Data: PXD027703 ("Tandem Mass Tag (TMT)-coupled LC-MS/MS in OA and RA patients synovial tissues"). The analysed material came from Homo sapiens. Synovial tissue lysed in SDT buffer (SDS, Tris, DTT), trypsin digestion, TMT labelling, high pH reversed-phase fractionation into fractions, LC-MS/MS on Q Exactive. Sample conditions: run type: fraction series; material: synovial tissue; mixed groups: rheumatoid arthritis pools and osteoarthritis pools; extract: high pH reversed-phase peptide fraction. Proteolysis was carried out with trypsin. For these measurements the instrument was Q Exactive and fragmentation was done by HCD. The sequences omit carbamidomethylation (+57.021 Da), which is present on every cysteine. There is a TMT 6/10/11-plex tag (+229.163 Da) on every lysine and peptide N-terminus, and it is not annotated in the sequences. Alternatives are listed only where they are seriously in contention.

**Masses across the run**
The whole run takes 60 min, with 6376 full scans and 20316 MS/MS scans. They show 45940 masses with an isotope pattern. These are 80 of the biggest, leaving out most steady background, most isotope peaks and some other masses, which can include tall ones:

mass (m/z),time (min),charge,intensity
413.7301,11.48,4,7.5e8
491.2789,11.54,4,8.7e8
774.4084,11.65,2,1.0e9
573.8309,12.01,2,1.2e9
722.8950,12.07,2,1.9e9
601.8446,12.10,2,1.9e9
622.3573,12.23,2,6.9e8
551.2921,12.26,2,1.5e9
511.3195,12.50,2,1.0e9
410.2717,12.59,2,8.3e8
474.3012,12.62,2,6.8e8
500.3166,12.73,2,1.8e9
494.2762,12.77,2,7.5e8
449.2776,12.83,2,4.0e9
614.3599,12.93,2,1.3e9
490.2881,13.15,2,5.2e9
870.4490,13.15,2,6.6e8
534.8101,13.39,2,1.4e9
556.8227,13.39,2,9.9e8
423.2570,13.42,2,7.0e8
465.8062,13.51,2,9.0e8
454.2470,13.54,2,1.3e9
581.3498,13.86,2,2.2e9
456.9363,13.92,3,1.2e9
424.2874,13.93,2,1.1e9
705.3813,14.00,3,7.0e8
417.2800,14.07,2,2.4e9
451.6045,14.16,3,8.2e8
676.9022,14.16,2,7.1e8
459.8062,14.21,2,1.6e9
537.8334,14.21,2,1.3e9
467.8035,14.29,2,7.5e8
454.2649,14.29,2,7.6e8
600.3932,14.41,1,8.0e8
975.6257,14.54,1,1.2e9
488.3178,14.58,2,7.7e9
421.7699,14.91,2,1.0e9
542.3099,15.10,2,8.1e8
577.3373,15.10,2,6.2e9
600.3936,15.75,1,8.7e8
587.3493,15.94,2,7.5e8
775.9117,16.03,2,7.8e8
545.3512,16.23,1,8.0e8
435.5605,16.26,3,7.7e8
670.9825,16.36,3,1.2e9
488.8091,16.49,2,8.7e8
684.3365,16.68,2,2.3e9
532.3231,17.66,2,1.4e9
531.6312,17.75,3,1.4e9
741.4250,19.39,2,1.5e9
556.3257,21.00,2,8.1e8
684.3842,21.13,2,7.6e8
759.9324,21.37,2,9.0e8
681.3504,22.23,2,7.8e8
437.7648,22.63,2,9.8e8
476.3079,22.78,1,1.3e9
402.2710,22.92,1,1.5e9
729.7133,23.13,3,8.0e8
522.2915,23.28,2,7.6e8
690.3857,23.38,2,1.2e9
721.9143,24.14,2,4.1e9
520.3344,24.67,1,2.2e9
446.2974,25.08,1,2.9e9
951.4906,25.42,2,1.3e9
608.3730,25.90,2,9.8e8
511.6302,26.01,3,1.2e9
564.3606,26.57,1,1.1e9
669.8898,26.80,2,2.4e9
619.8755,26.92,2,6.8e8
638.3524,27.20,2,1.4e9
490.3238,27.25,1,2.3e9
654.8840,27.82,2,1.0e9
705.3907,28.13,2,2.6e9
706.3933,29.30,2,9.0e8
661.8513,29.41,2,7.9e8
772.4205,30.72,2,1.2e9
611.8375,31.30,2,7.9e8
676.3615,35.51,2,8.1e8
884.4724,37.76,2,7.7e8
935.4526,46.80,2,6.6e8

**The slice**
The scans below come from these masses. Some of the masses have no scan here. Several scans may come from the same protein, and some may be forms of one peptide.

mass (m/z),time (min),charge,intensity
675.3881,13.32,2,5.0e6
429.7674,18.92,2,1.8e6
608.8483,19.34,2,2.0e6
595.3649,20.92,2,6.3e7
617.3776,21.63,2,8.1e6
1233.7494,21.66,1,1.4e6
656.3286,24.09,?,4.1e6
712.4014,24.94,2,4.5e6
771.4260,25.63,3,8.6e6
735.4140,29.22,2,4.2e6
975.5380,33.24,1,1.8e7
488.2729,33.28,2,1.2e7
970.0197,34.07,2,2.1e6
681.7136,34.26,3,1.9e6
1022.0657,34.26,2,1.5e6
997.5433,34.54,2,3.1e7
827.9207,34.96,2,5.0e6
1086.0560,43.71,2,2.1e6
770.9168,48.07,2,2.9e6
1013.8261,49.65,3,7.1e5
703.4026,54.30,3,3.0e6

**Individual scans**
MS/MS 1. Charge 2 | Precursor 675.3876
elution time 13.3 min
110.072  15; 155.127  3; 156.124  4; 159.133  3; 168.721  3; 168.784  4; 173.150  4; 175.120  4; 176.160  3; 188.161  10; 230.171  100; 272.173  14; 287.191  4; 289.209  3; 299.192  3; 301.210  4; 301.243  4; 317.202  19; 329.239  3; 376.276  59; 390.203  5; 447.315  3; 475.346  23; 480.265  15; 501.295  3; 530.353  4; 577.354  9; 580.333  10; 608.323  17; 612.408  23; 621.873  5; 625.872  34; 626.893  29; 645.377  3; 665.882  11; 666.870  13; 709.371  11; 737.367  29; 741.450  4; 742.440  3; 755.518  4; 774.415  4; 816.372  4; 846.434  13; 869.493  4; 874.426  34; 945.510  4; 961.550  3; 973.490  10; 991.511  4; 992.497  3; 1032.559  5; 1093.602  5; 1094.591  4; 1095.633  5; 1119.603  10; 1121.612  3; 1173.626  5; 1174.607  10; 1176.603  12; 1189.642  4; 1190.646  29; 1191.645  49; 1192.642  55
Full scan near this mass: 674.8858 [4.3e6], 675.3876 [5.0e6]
Best candidate: SYQEHVK via the M+1 peak [0.99]
From: Guanylate-binding protein 2 (GBP2, P32456) (or a close relative)
Assignments:
| m/z | ion |
|---|---|
| 110.072 | Imm-H |
| 230.171 | whole tag |
| 289.209 | a(1)+ |
| 317.202 | b(1)+ |
| 376.276 | y(1)+ |
| 475.346 | y(2)+ |
| 480.265 | b(2)+ |
| 580.333 | a(3)+ |
| 608.323 | b(3)+ |
| 612.408 | y(3)+ |
| 665.882 | prec-H2O++ |
| 709.371 | a(4)+ |
| 737.367 | b(4)+ |
| 741.450 | y(4)+ |
| 846.434 | a(5)+ |
| 869.493 | y(5)+ |
| 874.426 | b(5)+ |
| 973.490 | b(6)+ |
| 1032.559 | y(6)+ |

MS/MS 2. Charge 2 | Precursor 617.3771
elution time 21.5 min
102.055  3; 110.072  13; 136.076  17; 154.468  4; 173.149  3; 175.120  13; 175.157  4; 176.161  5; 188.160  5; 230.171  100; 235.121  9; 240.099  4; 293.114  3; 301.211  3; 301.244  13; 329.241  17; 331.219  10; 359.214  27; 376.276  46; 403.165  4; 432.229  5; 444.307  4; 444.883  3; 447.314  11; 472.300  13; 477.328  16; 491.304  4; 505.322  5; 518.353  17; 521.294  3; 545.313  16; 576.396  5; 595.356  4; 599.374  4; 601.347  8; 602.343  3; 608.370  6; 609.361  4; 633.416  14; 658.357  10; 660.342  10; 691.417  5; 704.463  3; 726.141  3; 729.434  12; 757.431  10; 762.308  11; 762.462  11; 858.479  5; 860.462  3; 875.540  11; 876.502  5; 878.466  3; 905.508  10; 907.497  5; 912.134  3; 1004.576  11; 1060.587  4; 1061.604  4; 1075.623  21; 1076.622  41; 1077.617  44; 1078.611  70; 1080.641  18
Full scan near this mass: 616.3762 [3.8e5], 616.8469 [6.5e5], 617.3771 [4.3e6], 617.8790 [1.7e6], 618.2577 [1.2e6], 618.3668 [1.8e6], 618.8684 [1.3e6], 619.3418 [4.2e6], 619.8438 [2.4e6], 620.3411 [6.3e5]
Best candidate: EIEGVTK [0.99]
From: Exocyst complex component 4 (EXOC4, Q96A65)
Assignments:
| m/z | ion |
|---|---|
| 102.055 | Imm-E |
| 230.171 | whole tag |
| 331.219 | a(1)+ |
| 359.214 | b(1)+ |
| 376.276 | y(1)+ |
| 444.307 | a(2)+ |
| 472.300 | b(2)+ |
| 477.328 | y(2)+ |
| 576.396 | y(3)+ |
| 601.347 | b(3)+ |
| 608.370 | prec-H2O++ |
| 633.416 | y(4)+ |
| 658.357 | b(4)+ |
| 729.434 | a(5)+ |
| 757.431 | b(5)+ |
| 762.462 | y(5)+ |
| 858.479 | b(6)+ |
| 875.540 | y(6)+ |

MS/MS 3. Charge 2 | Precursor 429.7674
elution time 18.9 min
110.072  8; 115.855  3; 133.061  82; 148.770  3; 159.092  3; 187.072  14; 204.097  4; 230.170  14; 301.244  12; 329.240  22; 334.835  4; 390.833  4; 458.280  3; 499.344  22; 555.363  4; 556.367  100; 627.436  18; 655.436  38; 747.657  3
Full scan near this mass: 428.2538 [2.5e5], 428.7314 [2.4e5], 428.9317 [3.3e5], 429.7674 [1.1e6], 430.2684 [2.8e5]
Best candidate: VVAGVAN [0.98]
From: Hemoglobin subunit beta (HBB, P68871) (or a close relative)
Assignments:
| m/z | ion |
|---|---|
| 133.061 | y(1)+ |
| 187.072 | y(2)-NH3+ |
| 204.097 | y(2)+ |
| 230.170 | whole tag |
| 301.244 | a(1)+ |
| 329.240 | b(1)+ |
| 499.344 | b(3)+ |
| 556.367 | b(4)+ |
| 627.436 | a(5)+ |
| 655.436 | b(5)+ |

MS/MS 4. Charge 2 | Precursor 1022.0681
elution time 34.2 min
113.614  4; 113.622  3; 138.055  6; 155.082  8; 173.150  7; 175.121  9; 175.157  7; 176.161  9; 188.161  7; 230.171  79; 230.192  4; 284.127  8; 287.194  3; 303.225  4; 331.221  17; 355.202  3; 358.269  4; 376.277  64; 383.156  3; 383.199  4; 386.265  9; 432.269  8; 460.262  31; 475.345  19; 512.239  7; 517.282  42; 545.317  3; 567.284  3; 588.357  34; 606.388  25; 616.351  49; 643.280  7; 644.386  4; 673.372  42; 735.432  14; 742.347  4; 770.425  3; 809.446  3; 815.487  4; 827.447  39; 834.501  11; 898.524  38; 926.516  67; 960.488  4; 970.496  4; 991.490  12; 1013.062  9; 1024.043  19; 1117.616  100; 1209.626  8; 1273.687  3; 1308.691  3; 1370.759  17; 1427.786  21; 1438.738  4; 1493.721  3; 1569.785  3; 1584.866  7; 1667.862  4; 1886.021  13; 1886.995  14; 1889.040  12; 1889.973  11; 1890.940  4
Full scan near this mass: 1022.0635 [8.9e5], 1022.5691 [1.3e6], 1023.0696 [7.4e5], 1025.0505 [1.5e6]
Best candidate: TEGVGPGVPGEVEMVK [0.99]
From: Mitogen-activated protein kinase 3 (MAPK3, P27361)
Assignments:
| m/z | ion |
|---|---|
| 155.082 | int(GP) |
| 230.171 | whole tag |
| 284.127 | int(PGE) |
| 303.225 | a(1)+ |
| 331.221 | b(1)+ |
| 358.269 | y(1)-H2O+ |
| 376.277 | y(1)+ |
| 432.269 | a(2)+ |
| 460.262 | b(2)+ |
| 475.345 | y(2)+ |
| 512.239 | int(PGEVE) |
| 517.282 | b(3)+ |
| 588.357 | a(4)+ |
| 606.388 | y(3)+ |
| 616.351 | b(4)+ |
| 643.280 | int(PGEVEM) |
| 673.372 | b(5)+ |
| 735.432 | y(4)+ |
| 770.425 | b(6)+ |
| 809.446 | b(7)-H2O+ |
| 827.447 | b(7)+ |
| 834.501 | y(5)+ |
| 898.524 | a(8)+ |
| 926.516 | b(8)+ |
| 1013.062 | prec-H2O++ |
| 1117.616 | y(8)+ |
| 1209.626 | b(11)+ |
| 1308.691 | b(12)+ |
| 1370.759 | y(11)+ |
| 1427.786 | y(12)+ |
| 1667.862 | b(15)+ |

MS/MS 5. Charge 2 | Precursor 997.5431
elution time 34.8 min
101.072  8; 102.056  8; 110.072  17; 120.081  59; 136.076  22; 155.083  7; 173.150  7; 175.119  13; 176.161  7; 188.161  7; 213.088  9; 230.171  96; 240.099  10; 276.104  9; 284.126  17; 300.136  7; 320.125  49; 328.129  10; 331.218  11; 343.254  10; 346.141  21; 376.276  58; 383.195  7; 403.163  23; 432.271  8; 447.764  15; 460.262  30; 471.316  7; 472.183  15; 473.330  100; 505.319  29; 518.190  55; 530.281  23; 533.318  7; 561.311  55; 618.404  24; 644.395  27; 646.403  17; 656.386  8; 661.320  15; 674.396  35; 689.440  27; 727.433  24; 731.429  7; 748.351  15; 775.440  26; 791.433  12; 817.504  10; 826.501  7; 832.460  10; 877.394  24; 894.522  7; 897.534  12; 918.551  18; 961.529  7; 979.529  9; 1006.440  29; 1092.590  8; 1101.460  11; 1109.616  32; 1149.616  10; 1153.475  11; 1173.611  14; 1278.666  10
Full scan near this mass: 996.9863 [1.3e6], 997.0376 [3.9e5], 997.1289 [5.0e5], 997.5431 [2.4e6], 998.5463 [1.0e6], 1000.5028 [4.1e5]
Best candidate: no confident match

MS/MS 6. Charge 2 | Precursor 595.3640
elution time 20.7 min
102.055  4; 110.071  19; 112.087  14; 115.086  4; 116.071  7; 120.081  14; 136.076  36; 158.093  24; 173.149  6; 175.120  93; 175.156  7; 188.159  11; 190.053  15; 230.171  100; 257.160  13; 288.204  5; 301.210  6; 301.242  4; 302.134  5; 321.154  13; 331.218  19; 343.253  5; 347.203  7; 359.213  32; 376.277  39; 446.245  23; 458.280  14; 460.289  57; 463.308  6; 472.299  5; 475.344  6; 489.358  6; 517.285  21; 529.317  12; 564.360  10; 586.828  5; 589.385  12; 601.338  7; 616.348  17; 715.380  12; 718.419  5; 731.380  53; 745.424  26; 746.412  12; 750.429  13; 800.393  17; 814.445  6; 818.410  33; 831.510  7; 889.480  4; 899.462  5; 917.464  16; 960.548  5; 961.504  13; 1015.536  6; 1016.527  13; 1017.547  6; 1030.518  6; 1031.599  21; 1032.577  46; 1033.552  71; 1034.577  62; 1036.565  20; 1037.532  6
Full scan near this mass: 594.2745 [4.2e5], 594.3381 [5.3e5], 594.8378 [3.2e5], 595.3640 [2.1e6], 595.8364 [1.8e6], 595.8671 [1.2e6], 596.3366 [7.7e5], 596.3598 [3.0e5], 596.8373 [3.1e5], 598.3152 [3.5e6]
Best candidate: ESAPTVK [0.55]
From: Nik-related protein kinase (NRK, Q7Z2Y5), if the peptide is right
Assignments:
| m/z | ion |
|---|---|
| 102.055 | Imm-E |
| 230.171 | whole tag |
| 331.218 | a(1)+ |
| 359.213 | b(1)+ |
| 376.277 | y(1)+ |
| 446.245 | b(2)+ |
| 475.344 | y(2)+ |
| 517.285 | b(3)+ |
| 715.380 | b(5)+ |
| 814.445 | b(6)+ |
| 831.510 | y(6)+ |
Likely co-fragmented peptide: TDAVDSVVR, charge 2, m/z 595.83; its peaks: y(1)+ 175.120, y(4)+ 460.289, b(4)+ 616.348, b(5)+ 731.380, y(7)+ 745.424, b(6)+ 818.410

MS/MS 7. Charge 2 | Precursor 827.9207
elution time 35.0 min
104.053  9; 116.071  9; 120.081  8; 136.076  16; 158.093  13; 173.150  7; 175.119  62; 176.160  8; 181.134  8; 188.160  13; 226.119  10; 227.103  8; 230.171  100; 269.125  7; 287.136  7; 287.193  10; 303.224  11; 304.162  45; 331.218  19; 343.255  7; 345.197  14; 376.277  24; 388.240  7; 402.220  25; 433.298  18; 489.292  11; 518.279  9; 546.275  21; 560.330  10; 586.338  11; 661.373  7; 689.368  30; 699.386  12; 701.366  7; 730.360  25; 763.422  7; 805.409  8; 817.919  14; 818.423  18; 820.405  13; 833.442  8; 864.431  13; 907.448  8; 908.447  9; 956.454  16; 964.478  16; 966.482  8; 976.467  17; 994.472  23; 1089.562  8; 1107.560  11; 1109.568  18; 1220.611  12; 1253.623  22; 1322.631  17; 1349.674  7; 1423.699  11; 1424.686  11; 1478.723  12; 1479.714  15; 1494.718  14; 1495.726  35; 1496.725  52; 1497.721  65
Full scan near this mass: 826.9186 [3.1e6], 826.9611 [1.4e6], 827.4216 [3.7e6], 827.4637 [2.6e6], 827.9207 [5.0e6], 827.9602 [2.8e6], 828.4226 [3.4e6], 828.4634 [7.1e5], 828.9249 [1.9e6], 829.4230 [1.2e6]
Best candidate: GDGSPSPEYTLFR [0.99]
From: Basal cell adhesion molecule (BCAM, P50895)
Assignments:
| m/z | ion |
|---|---|
| 120.081 | Imm-F |
| 136.076 | Imm-Y |
| 158.093 | y(1)-NH3+ |
| 175.119 | y(1)+ |
| 230.171 | whole tag |
| 287.193 | b(1)+ |
| 402.220 | b(2)+ |
| 518.279 | a(4)+ |
| 546.275 | b(4)+ |
| 699.386 | y(5)+ |
| 730.360 | b(6)+ |
| 908.447 | y(7)-NH3+ |
| 956.454 | b(8)+ |
| 1109.568 | y(9)+ |
| 1253.623 | y(11)+ |

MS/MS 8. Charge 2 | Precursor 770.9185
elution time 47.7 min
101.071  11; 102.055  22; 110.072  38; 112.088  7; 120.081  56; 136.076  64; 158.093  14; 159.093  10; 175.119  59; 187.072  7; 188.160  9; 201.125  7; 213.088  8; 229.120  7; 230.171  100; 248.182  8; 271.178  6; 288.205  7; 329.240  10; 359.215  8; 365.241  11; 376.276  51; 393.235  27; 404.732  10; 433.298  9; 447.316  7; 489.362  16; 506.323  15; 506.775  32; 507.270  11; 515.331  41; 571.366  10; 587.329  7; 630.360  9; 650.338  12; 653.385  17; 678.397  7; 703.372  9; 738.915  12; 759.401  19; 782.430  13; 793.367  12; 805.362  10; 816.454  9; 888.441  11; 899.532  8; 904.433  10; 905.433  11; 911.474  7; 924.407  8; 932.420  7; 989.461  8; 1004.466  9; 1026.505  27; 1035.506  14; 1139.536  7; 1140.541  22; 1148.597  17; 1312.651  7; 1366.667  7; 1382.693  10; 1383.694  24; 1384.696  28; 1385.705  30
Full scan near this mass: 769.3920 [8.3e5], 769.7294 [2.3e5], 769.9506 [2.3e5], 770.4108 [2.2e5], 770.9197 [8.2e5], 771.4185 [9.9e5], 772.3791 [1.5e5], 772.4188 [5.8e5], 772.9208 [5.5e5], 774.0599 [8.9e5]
Best candidate: YLFEEDNLLR [0.99]
From: Matrilin-2 (MATN2, O00339)
Assignments:
| m/z | ion |
|---|---|
| 102.055 | Imm-E |
| 112.088 | Imm-R-NH3 |
| 120.081 | Imm-F |
| 136.076 | Imm-Y |
| 158.093 | y(1)-NH3+ |
| 175.119 | y(1)+ |
| 230.171 | whole tag |
| 271.178 | y(2)-NH3+ |
| 288.205 | y(2)+ |
| 365.241 | a(1)+ |
| 393.235 | b(1)+ |
| 506.323 | b(2)+ |
| 515.331 | y(4)+ |
| 630.360 | y(5)+ |
| 653.385 | b(3)+ |
| 759.401 | y(6)+ |
| 782.430 | b(4)+ |
| 888.441 | y(7)+ |
| 911.474 | b(5)+ |
| 1026.505 | b(6)+ |
| 1035.506 | y(8)+ |
| 1140.541 | b(7)+ |
| 1148.597 | y(9)+ |

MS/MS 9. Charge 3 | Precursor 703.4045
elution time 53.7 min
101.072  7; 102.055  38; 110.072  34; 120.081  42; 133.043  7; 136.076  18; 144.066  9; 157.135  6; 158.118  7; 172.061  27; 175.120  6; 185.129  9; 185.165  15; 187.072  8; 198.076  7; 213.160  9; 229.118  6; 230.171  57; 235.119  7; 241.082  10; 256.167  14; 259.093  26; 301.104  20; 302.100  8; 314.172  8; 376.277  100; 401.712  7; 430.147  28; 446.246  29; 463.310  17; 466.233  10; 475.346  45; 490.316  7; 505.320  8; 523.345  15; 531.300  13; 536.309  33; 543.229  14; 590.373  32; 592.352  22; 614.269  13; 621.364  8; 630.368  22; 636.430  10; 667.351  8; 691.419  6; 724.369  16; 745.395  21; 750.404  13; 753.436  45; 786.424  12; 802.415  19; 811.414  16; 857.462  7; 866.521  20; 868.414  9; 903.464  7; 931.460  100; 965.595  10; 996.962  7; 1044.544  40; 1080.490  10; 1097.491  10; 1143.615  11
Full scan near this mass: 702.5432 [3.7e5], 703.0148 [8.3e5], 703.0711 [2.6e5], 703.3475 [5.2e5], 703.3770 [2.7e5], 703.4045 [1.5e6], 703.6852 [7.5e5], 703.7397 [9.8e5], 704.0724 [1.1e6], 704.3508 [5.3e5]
Best candidate: ETAVDGELVVLYDVK [0.99]
From: Inter-alpha-trypsin inhibitor heavy chain H2 (ITIH2, P19823)
Assignments:
| m/z | ion |
|---|---|
| 102.055 | Imm-E |
| 136.076 | Imm-Y |
| 185.165 | int(LV-CO) |
| 187.072 | int(GE) |
| 213.160 | int(LV) |
| 230.171 | whole tag |
| 302.100 | int(DGE) |
| 376.277 | y(1)+ |
| 475.346 | y(2)+ |
| 531.300 | b(3)+ |
| 590.373 | y(3)+ |
| 630.368 | b(4)+ |
| 745.395 | b(5)+ |
| 753.436 | y(4)+ |
| 802.415 | b(6)+ |
| 866.521 | y(5)+ |
| 903.464 | a(7)+ |
| 931.460 | b(7)+ |
| 965.595 | y(6)+ |
| 1044.544 | b(8)+ |
| 1143.615 | b(9)+ |

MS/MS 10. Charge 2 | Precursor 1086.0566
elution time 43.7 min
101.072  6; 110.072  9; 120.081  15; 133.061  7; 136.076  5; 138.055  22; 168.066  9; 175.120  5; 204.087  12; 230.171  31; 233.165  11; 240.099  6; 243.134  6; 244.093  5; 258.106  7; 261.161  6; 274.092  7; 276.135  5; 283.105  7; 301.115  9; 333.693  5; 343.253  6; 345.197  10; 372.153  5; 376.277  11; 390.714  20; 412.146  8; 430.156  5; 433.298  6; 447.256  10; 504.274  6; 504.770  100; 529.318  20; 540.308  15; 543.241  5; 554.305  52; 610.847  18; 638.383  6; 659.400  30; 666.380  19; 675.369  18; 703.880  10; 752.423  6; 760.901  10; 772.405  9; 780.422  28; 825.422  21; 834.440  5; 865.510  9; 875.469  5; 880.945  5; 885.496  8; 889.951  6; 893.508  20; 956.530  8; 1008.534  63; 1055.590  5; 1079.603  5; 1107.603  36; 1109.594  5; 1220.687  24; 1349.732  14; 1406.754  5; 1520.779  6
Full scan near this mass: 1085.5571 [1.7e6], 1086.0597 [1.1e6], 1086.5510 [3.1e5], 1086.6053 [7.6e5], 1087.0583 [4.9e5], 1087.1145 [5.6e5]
Best candidate: LDAENAIVHM[Oxidation]GGQWLGGR via the M+2 peak [0.35] or LDAENAIVHM[Oxidation]GGQ[Deamidated]WLGGR via the M+1 peak [0.15]
The extra dalton could be deamidation or an isotope peak.
From: Nucleolysin TIAR (TIAL1, Q01085), if the peptide is right
Assignments, assuming the first:
| m/z | ion |
|---|---|
| 101.072 | Imm-Q |
| 110.072 | Imm-H |
| 175.120 | y(1)+ |
| 230.171 | whole tag |
| 343.253 | b(1)+ |
| 529.318 | b(3)+ |
| 772.405 | b(5)+ |
| 825.422 | b(6)-H2O+ |
| 956.530 | b(7)+ |
| 1055.590 | b(8)+ |

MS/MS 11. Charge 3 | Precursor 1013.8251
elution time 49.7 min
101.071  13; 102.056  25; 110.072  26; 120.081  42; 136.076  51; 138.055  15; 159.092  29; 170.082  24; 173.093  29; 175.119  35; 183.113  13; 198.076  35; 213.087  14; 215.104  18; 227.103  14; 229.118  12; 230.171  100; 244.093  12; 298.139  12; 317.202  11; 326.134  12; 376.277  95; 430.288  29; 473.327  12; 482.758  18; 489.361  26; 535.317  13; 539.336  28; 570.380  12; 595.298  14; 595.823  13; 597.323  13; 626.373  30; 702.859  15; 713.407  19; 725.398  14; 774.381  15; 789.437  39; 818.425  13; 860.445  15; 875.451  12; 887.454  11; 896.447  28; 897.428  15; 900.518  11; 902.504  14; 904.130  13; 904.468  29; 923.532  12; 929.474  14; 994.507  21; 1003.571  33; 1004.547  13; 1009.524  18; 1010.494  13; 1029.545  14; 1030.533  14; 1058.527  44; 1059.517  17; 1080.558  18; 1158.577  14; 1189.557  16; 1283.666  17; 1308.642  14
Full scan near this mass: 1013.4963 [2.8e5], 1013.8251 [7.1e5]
Best candidate: SLPGESEEMM[Oxidation]EEVDQVTLYSYK via the M+1 peak [0.70] or SLPGESEEMM[Oxidation]EEVDQ[Deamidated]VTLYSYK [0.20] or SLPGESEEM[Oxidation]MEEVDQVTLYSYK via the M+1 peak [0.05]
From: Inter-alpha-trypsin inhibitor heavy chain H2 (ITIH2, P19823)
Assignments, assuming the first:
| m/z | ion |
|---|---|
| 101.071 | Imm-Q |
| 102.056 | Imm-E |
| 136.076 | Imm-Y |
| 230.171 | whole tag |
| 317.202 | b(1)+ |
| 376.277 | y(1)+ |
| 430.288 | b(2)+ |
| 539.336 | y(2)+ |
| 626.373 | y(3)+ |
| 713.407 | b(5)+ |
| 789.437 | y(4)+ |
| 929.474 | b(7)+ |
| 1003.571 | y(6)+ |
| 1030.533 | a(8)+ |
| 1058.527 | b(8)+ |
| 1189.557 | b(9)+ |

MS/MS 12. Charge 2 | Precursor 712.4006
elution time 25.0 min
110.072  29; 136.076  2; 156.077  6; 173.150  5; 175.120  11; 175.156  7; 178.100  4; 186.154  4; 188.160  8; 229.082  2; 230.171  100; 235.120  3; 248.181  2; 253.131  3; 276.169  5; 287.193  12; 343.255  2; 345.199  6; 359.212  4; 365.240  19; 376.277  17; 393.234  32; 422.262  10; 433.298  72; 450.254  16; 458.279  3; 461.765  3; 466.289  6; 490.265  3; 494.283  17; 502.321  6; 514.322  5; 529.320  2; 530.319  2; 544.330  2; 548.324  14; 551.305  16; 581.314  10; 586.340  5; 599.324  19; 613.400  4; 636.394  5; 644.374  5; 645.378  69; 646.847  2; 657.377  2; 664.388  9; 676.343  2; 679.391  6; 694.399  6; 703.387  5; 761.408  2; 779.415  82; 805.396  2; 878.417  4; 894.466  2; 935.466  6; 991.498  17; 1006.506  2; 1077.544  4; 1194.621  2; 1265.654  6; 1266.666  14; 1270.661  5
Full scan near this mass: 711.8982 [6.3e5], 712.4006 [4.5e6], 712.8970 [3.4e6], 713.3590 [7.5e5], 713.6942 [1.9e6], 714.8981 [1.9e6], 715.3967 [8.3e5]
Best candidate: GYTLDPN[Deamidated]GK [0.99]
From: Matrilin-2 (MATN2, O00339)
Assignments:
| m/z | ion |
|---|---|
| 136.076 | Imm-Y |
| 230.171 | whole tag |
| 287.193 | b(1)+ |
| 376.277 | y(1)+ |
| 422.262 | a(2)+ |
| 433.298 | y(2)+ |
| 450.254 | b(2)+ |
| 530.319 | y(3)-H2O+ |
| 548.324 | y(3)+ |
| 551.305 | b(3)+ |
| 636.394 | a(4)+ |
| 645.378 | y(4)+ |
| 664.388 | b(4)+ |
| 703.387 | prec-H2O++ |
| 761.408 | b(5)-H2O+ |
| 779.415 | b(5)+ |
| 991.498 | b(7)+ |

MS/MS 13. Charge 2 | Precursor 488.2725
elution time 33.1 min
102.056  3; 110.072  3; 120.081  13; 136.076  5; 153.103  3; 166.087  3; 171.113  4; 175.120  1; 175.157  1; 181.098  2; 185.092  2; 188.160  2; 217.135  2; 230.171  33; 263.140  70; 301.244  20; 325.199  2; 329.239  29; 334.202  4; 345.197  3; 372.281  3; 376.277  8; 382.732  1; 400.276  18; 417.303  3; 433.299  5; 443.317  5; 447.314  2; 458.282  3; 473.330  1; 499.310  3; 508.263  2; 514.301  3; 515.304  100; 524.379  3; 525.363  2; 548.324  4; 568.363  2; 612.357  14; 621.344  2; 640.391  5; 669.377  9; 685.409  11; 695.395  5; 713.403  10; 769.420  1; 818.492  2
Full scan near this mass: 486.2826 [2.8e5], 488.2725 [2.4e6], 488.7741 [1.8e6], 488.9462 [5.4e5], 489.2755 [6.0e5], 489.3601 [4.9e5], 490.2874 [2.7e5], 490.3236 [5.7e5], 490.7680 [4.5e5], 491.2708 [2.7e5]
Best candidate: VADPTPF [0.98]
From: Carbonyl reductase [NADPH] 1 (CBR1, P16152)
Assignments:
| m/z | ion |
|---|---|
| 120.081 | Imm-F |
| 166.087 | y(1)+ |
| 230.171 | whole tag |
| 263.140 | y(2)+ |
| 301.244 | a(1)+ |
| 329.239 | b(1)+ |
| 372.281 | a(2)+ |
| 400.276 | b(2)+ |
| 515.304 | b(3)+ |
| 612.357 | b(4)+ |
| 685.409 | a(5)+ |
| 695.395 | b(5)-H2O+ |
| 713.403 | b(5)+ |

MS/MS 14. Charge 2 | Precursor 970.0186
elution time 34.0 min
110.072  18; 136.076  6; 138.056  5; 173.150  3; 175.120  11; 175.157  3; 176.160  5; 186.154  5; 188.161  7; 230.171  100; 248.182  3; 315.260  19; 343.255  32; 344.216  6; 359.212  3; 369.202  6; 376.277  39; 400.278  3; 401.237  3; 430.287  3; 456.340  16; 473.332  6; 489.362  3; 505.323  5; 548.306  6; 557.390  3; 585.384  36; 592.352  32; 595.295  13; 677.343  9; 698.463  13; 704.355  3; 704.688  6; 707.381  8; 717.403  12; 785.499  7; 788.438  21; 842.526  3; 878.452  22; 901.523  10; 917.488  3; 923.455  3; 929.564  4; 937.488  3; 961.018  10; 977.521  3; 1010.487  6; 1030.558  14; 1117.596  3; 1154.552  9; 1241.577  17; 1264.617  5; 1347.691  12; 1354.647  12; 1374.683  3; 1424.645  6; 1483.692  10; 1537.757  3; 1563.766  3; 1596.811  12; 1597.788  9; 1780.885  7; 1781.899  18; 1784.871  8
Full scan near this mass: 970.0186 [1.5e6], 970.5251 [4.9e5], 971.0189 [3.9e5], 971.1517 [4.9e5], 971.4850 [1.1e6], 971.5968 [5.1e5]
Best candidate: ILELSGSSSEDSEK [0.99]
From: DNA-dependent protein kinase catalytic subunit (PRKDC, P78527)
Assignments:
| m/z | ion |
|---|---|
| 230.171 | whole tag |
| 315.260 | a(1)+ |
| 343.255 | b(1)+ |
| 376.277 | y(1)+ |
| 456.340 | b(2)+ |
| 505.323 | y(2)+ |
| 557.390 | a(3)+ |
| 585.384 | b(3)+ |
| 592.352 | y(3)+ |
| 698.463 | b(4)+ |
| 707.381 | y(4)+ |
| 785.499 | b(5)+ |
| 842.526 | b(6)+ |
| 923.455 | y(6)+ |
| 929.564 | b(7)+ |
| 961.018 | prec-H2O++ |
| 1010.487 | y(7)+ |
| 1154.552 | y(9)+ |
| 1241.577 | y(10)+ |
| 1347.691 | b(11)+ |
| 1354.647 | y(11)+ |
| 1483.692 | y(12)+ |
| 1563.766 | b(13)+ |

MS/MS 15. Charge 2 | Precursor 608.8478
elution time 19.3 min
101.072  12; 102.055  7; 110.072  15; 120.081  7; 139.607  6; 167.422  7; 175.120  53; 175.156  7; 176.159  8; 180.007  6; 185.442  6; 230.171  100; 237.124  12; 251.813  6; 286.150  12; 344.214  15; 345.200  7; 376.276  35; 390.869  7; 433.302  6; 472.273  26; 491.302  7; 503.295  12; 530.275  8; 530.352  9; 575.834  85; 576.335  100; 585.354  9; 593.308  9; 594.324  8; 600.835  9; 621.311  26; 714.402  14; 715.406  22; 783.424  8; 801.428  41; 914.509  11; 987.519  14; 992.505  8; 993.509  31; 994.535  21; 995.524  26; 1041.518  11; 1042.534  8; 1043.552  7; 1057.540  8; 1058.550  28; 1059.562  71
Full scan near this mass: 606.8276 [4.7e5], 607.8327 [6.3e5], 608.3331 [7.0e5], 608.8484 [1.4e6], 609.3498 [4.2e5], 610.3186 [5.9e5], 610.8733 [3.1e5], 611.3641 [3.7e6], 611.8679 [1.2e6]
Best candidate: NQLESLQR [0.99]
From: SLC35A4 upstream open reading frame protein (SLC35A4, L0R6Q1)
Assignments:
| m/z | ion |
|---|---|
| 101.072 | Imm-Q |
| 102.055 | Imm-E |
| 175.120 | y(1)+ |
| 230.171 | whole tag |
| 286.150 | y(2)-NH3+ |
| 344.214 | b(1)+ |
| 472.273 | b(2)+ |
| 503.295 | y(4)+ |
| 585.354 | b(3)+ |
| 714.402 | b(4)+ |
| 783.424 | b(5)-H2O+ |
| 801.428 | b(5)+ |
| 914.509 | b(6)+ |

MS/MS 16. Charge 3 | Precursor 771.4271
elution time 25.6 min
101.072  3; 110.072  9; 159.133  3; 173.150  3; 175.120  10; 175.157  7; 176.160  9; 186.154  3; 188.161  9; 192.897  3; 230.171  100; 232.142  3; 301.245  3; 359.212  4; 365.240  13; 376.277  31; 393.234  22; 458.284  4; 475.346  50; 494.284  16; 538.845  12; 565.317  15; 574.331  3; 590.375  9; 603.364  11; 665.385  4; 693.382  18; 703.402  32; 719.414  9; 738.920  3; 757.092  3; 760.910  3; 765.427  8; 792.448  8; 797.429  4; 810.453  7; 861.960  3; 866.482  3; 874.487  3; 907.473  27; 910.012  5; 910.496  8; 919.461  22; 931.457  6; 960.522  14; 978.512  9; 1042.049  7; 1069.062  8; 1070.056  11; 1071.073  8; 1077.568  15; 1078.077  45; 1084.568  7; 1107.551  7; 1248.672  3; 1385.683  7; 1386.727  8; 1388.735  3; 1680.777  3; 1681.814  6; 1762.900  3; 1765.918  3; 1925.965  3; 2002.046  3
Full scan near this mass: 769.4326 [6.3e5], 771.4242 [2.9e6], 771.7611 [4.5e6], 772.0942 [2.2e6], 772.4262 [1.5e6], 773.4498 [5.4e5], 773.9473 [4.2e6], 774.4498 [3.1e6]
Best candidate: YTAQVDAEEKEDVK [0.99]
From: ATP synthase peripheral stalk subunit d, mitochondrial (ATP5PD, O75947)
Assignments:
| m/z | ion |
|---|---|
| 101.072 | Imm-Q |
| 230.171 | whole tag |
| 365.240 | a(1)+ |
| 376.277 | y(1)+ |
| 393.234 | b(1)+ |
| 475.346 | y(2)+ |
| 494.284 | b(2)+ |
| 538.845 | y(5)++ |
| 565.317 | b(3)+ |
| 590.375 | y(3)+ |
| 603.364 | y(6)++ |
| 665.385 | a(4)+ |
| 693.382 | b(4)+ |
| 703.402 | y(8)++ |
| 719.414 | y(4)+ |
| 760.910 | y(9)++ |
| 765.427 | prec-H2O+++ |
| 792.448 | b(5)+ |
| 797.429 | b(10)++ |
| 810.453 | y(10)++ |
| 861.960 | b(11)++ |
| 874.487 | y(11)++ |
| 907.473 | b(6)+ |
| 910.012 | y(12)++ |
| 919.461 | b(12)++ |
| 960.522 | y(13)++ |
| 978.512 | b(7)+ |
| 1107.551 | b(8)+ |

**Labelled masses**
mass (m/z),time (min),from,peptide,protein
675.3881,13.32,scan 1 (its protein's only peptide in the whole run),SYQEHVK via the M+1 peak,GBP2 (or a close relative) (rests on one peptide)
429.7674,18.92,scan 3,VVAGVAN,HBB (or a close relative)
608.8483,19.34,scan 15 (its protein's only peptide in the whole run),NQLESLQR,SLC35A4 (rests on one peptide)
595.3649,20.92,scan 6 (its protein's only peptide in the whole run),ESAPTVK (uncertain),"NRK, if the peptide is right (rests on one peptide)"
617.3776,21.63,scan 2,EIEGVTK,EXOC4
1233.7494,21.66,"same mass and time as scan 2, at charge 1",EIEGVTK,EXOC4
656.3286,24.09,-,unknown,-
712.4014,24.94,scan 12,GYTLDPN[Deamidated]GK,MATN2
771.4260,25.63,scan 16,YTAQVDAEEKEDVK,ATP5PD
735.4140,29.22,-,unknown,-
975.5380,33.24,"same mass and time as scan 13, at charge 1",VADPTPF,CBR1
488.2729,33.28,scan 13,VADPTPF,CBR1
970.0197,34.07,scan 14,ILELSGSSSEDSEK,PRKDC
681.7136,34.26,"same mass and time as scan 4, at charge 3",TEGVGPGVPGEVEMVK,MAPK3
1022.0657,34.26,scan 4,TEGVGPGVPGEVEMVK,MAPK3
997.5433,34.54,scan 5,unknown,-
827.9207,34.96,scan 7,GDGSPSPEYTLFR,BCAM
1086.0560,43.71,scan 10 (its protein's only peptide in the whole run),LDAENAIVHM[Oxidation]GGQWLGGR via the M+2 peak (only a guess),"TIAL1, if the peptide is right (rests on one peptide)"
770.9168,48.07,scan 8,YLFEEDNLLR,MATN2
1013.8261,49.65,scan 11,SLPGESEEMM[Oxidation]EEVDQVTLYSYK via the M+1 peak (modification uncertain),ITIH2
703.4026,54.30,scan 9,ETAVDGELVVLYDVK,ITIH2

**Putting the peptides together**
- Scans 8 and 12: 2 peptides of Matrilin-2 (MATN2, O00339). These scans cover residues 431-439 and 884-893 of its 956 residues.
- Scans 9 and 11: 2 peptides of Inter-alpha-trypsin inhibitor heavy chain H2 (ITIH2, P19823). These scans cover residues 55-76 and 266-280 of its 946 residues.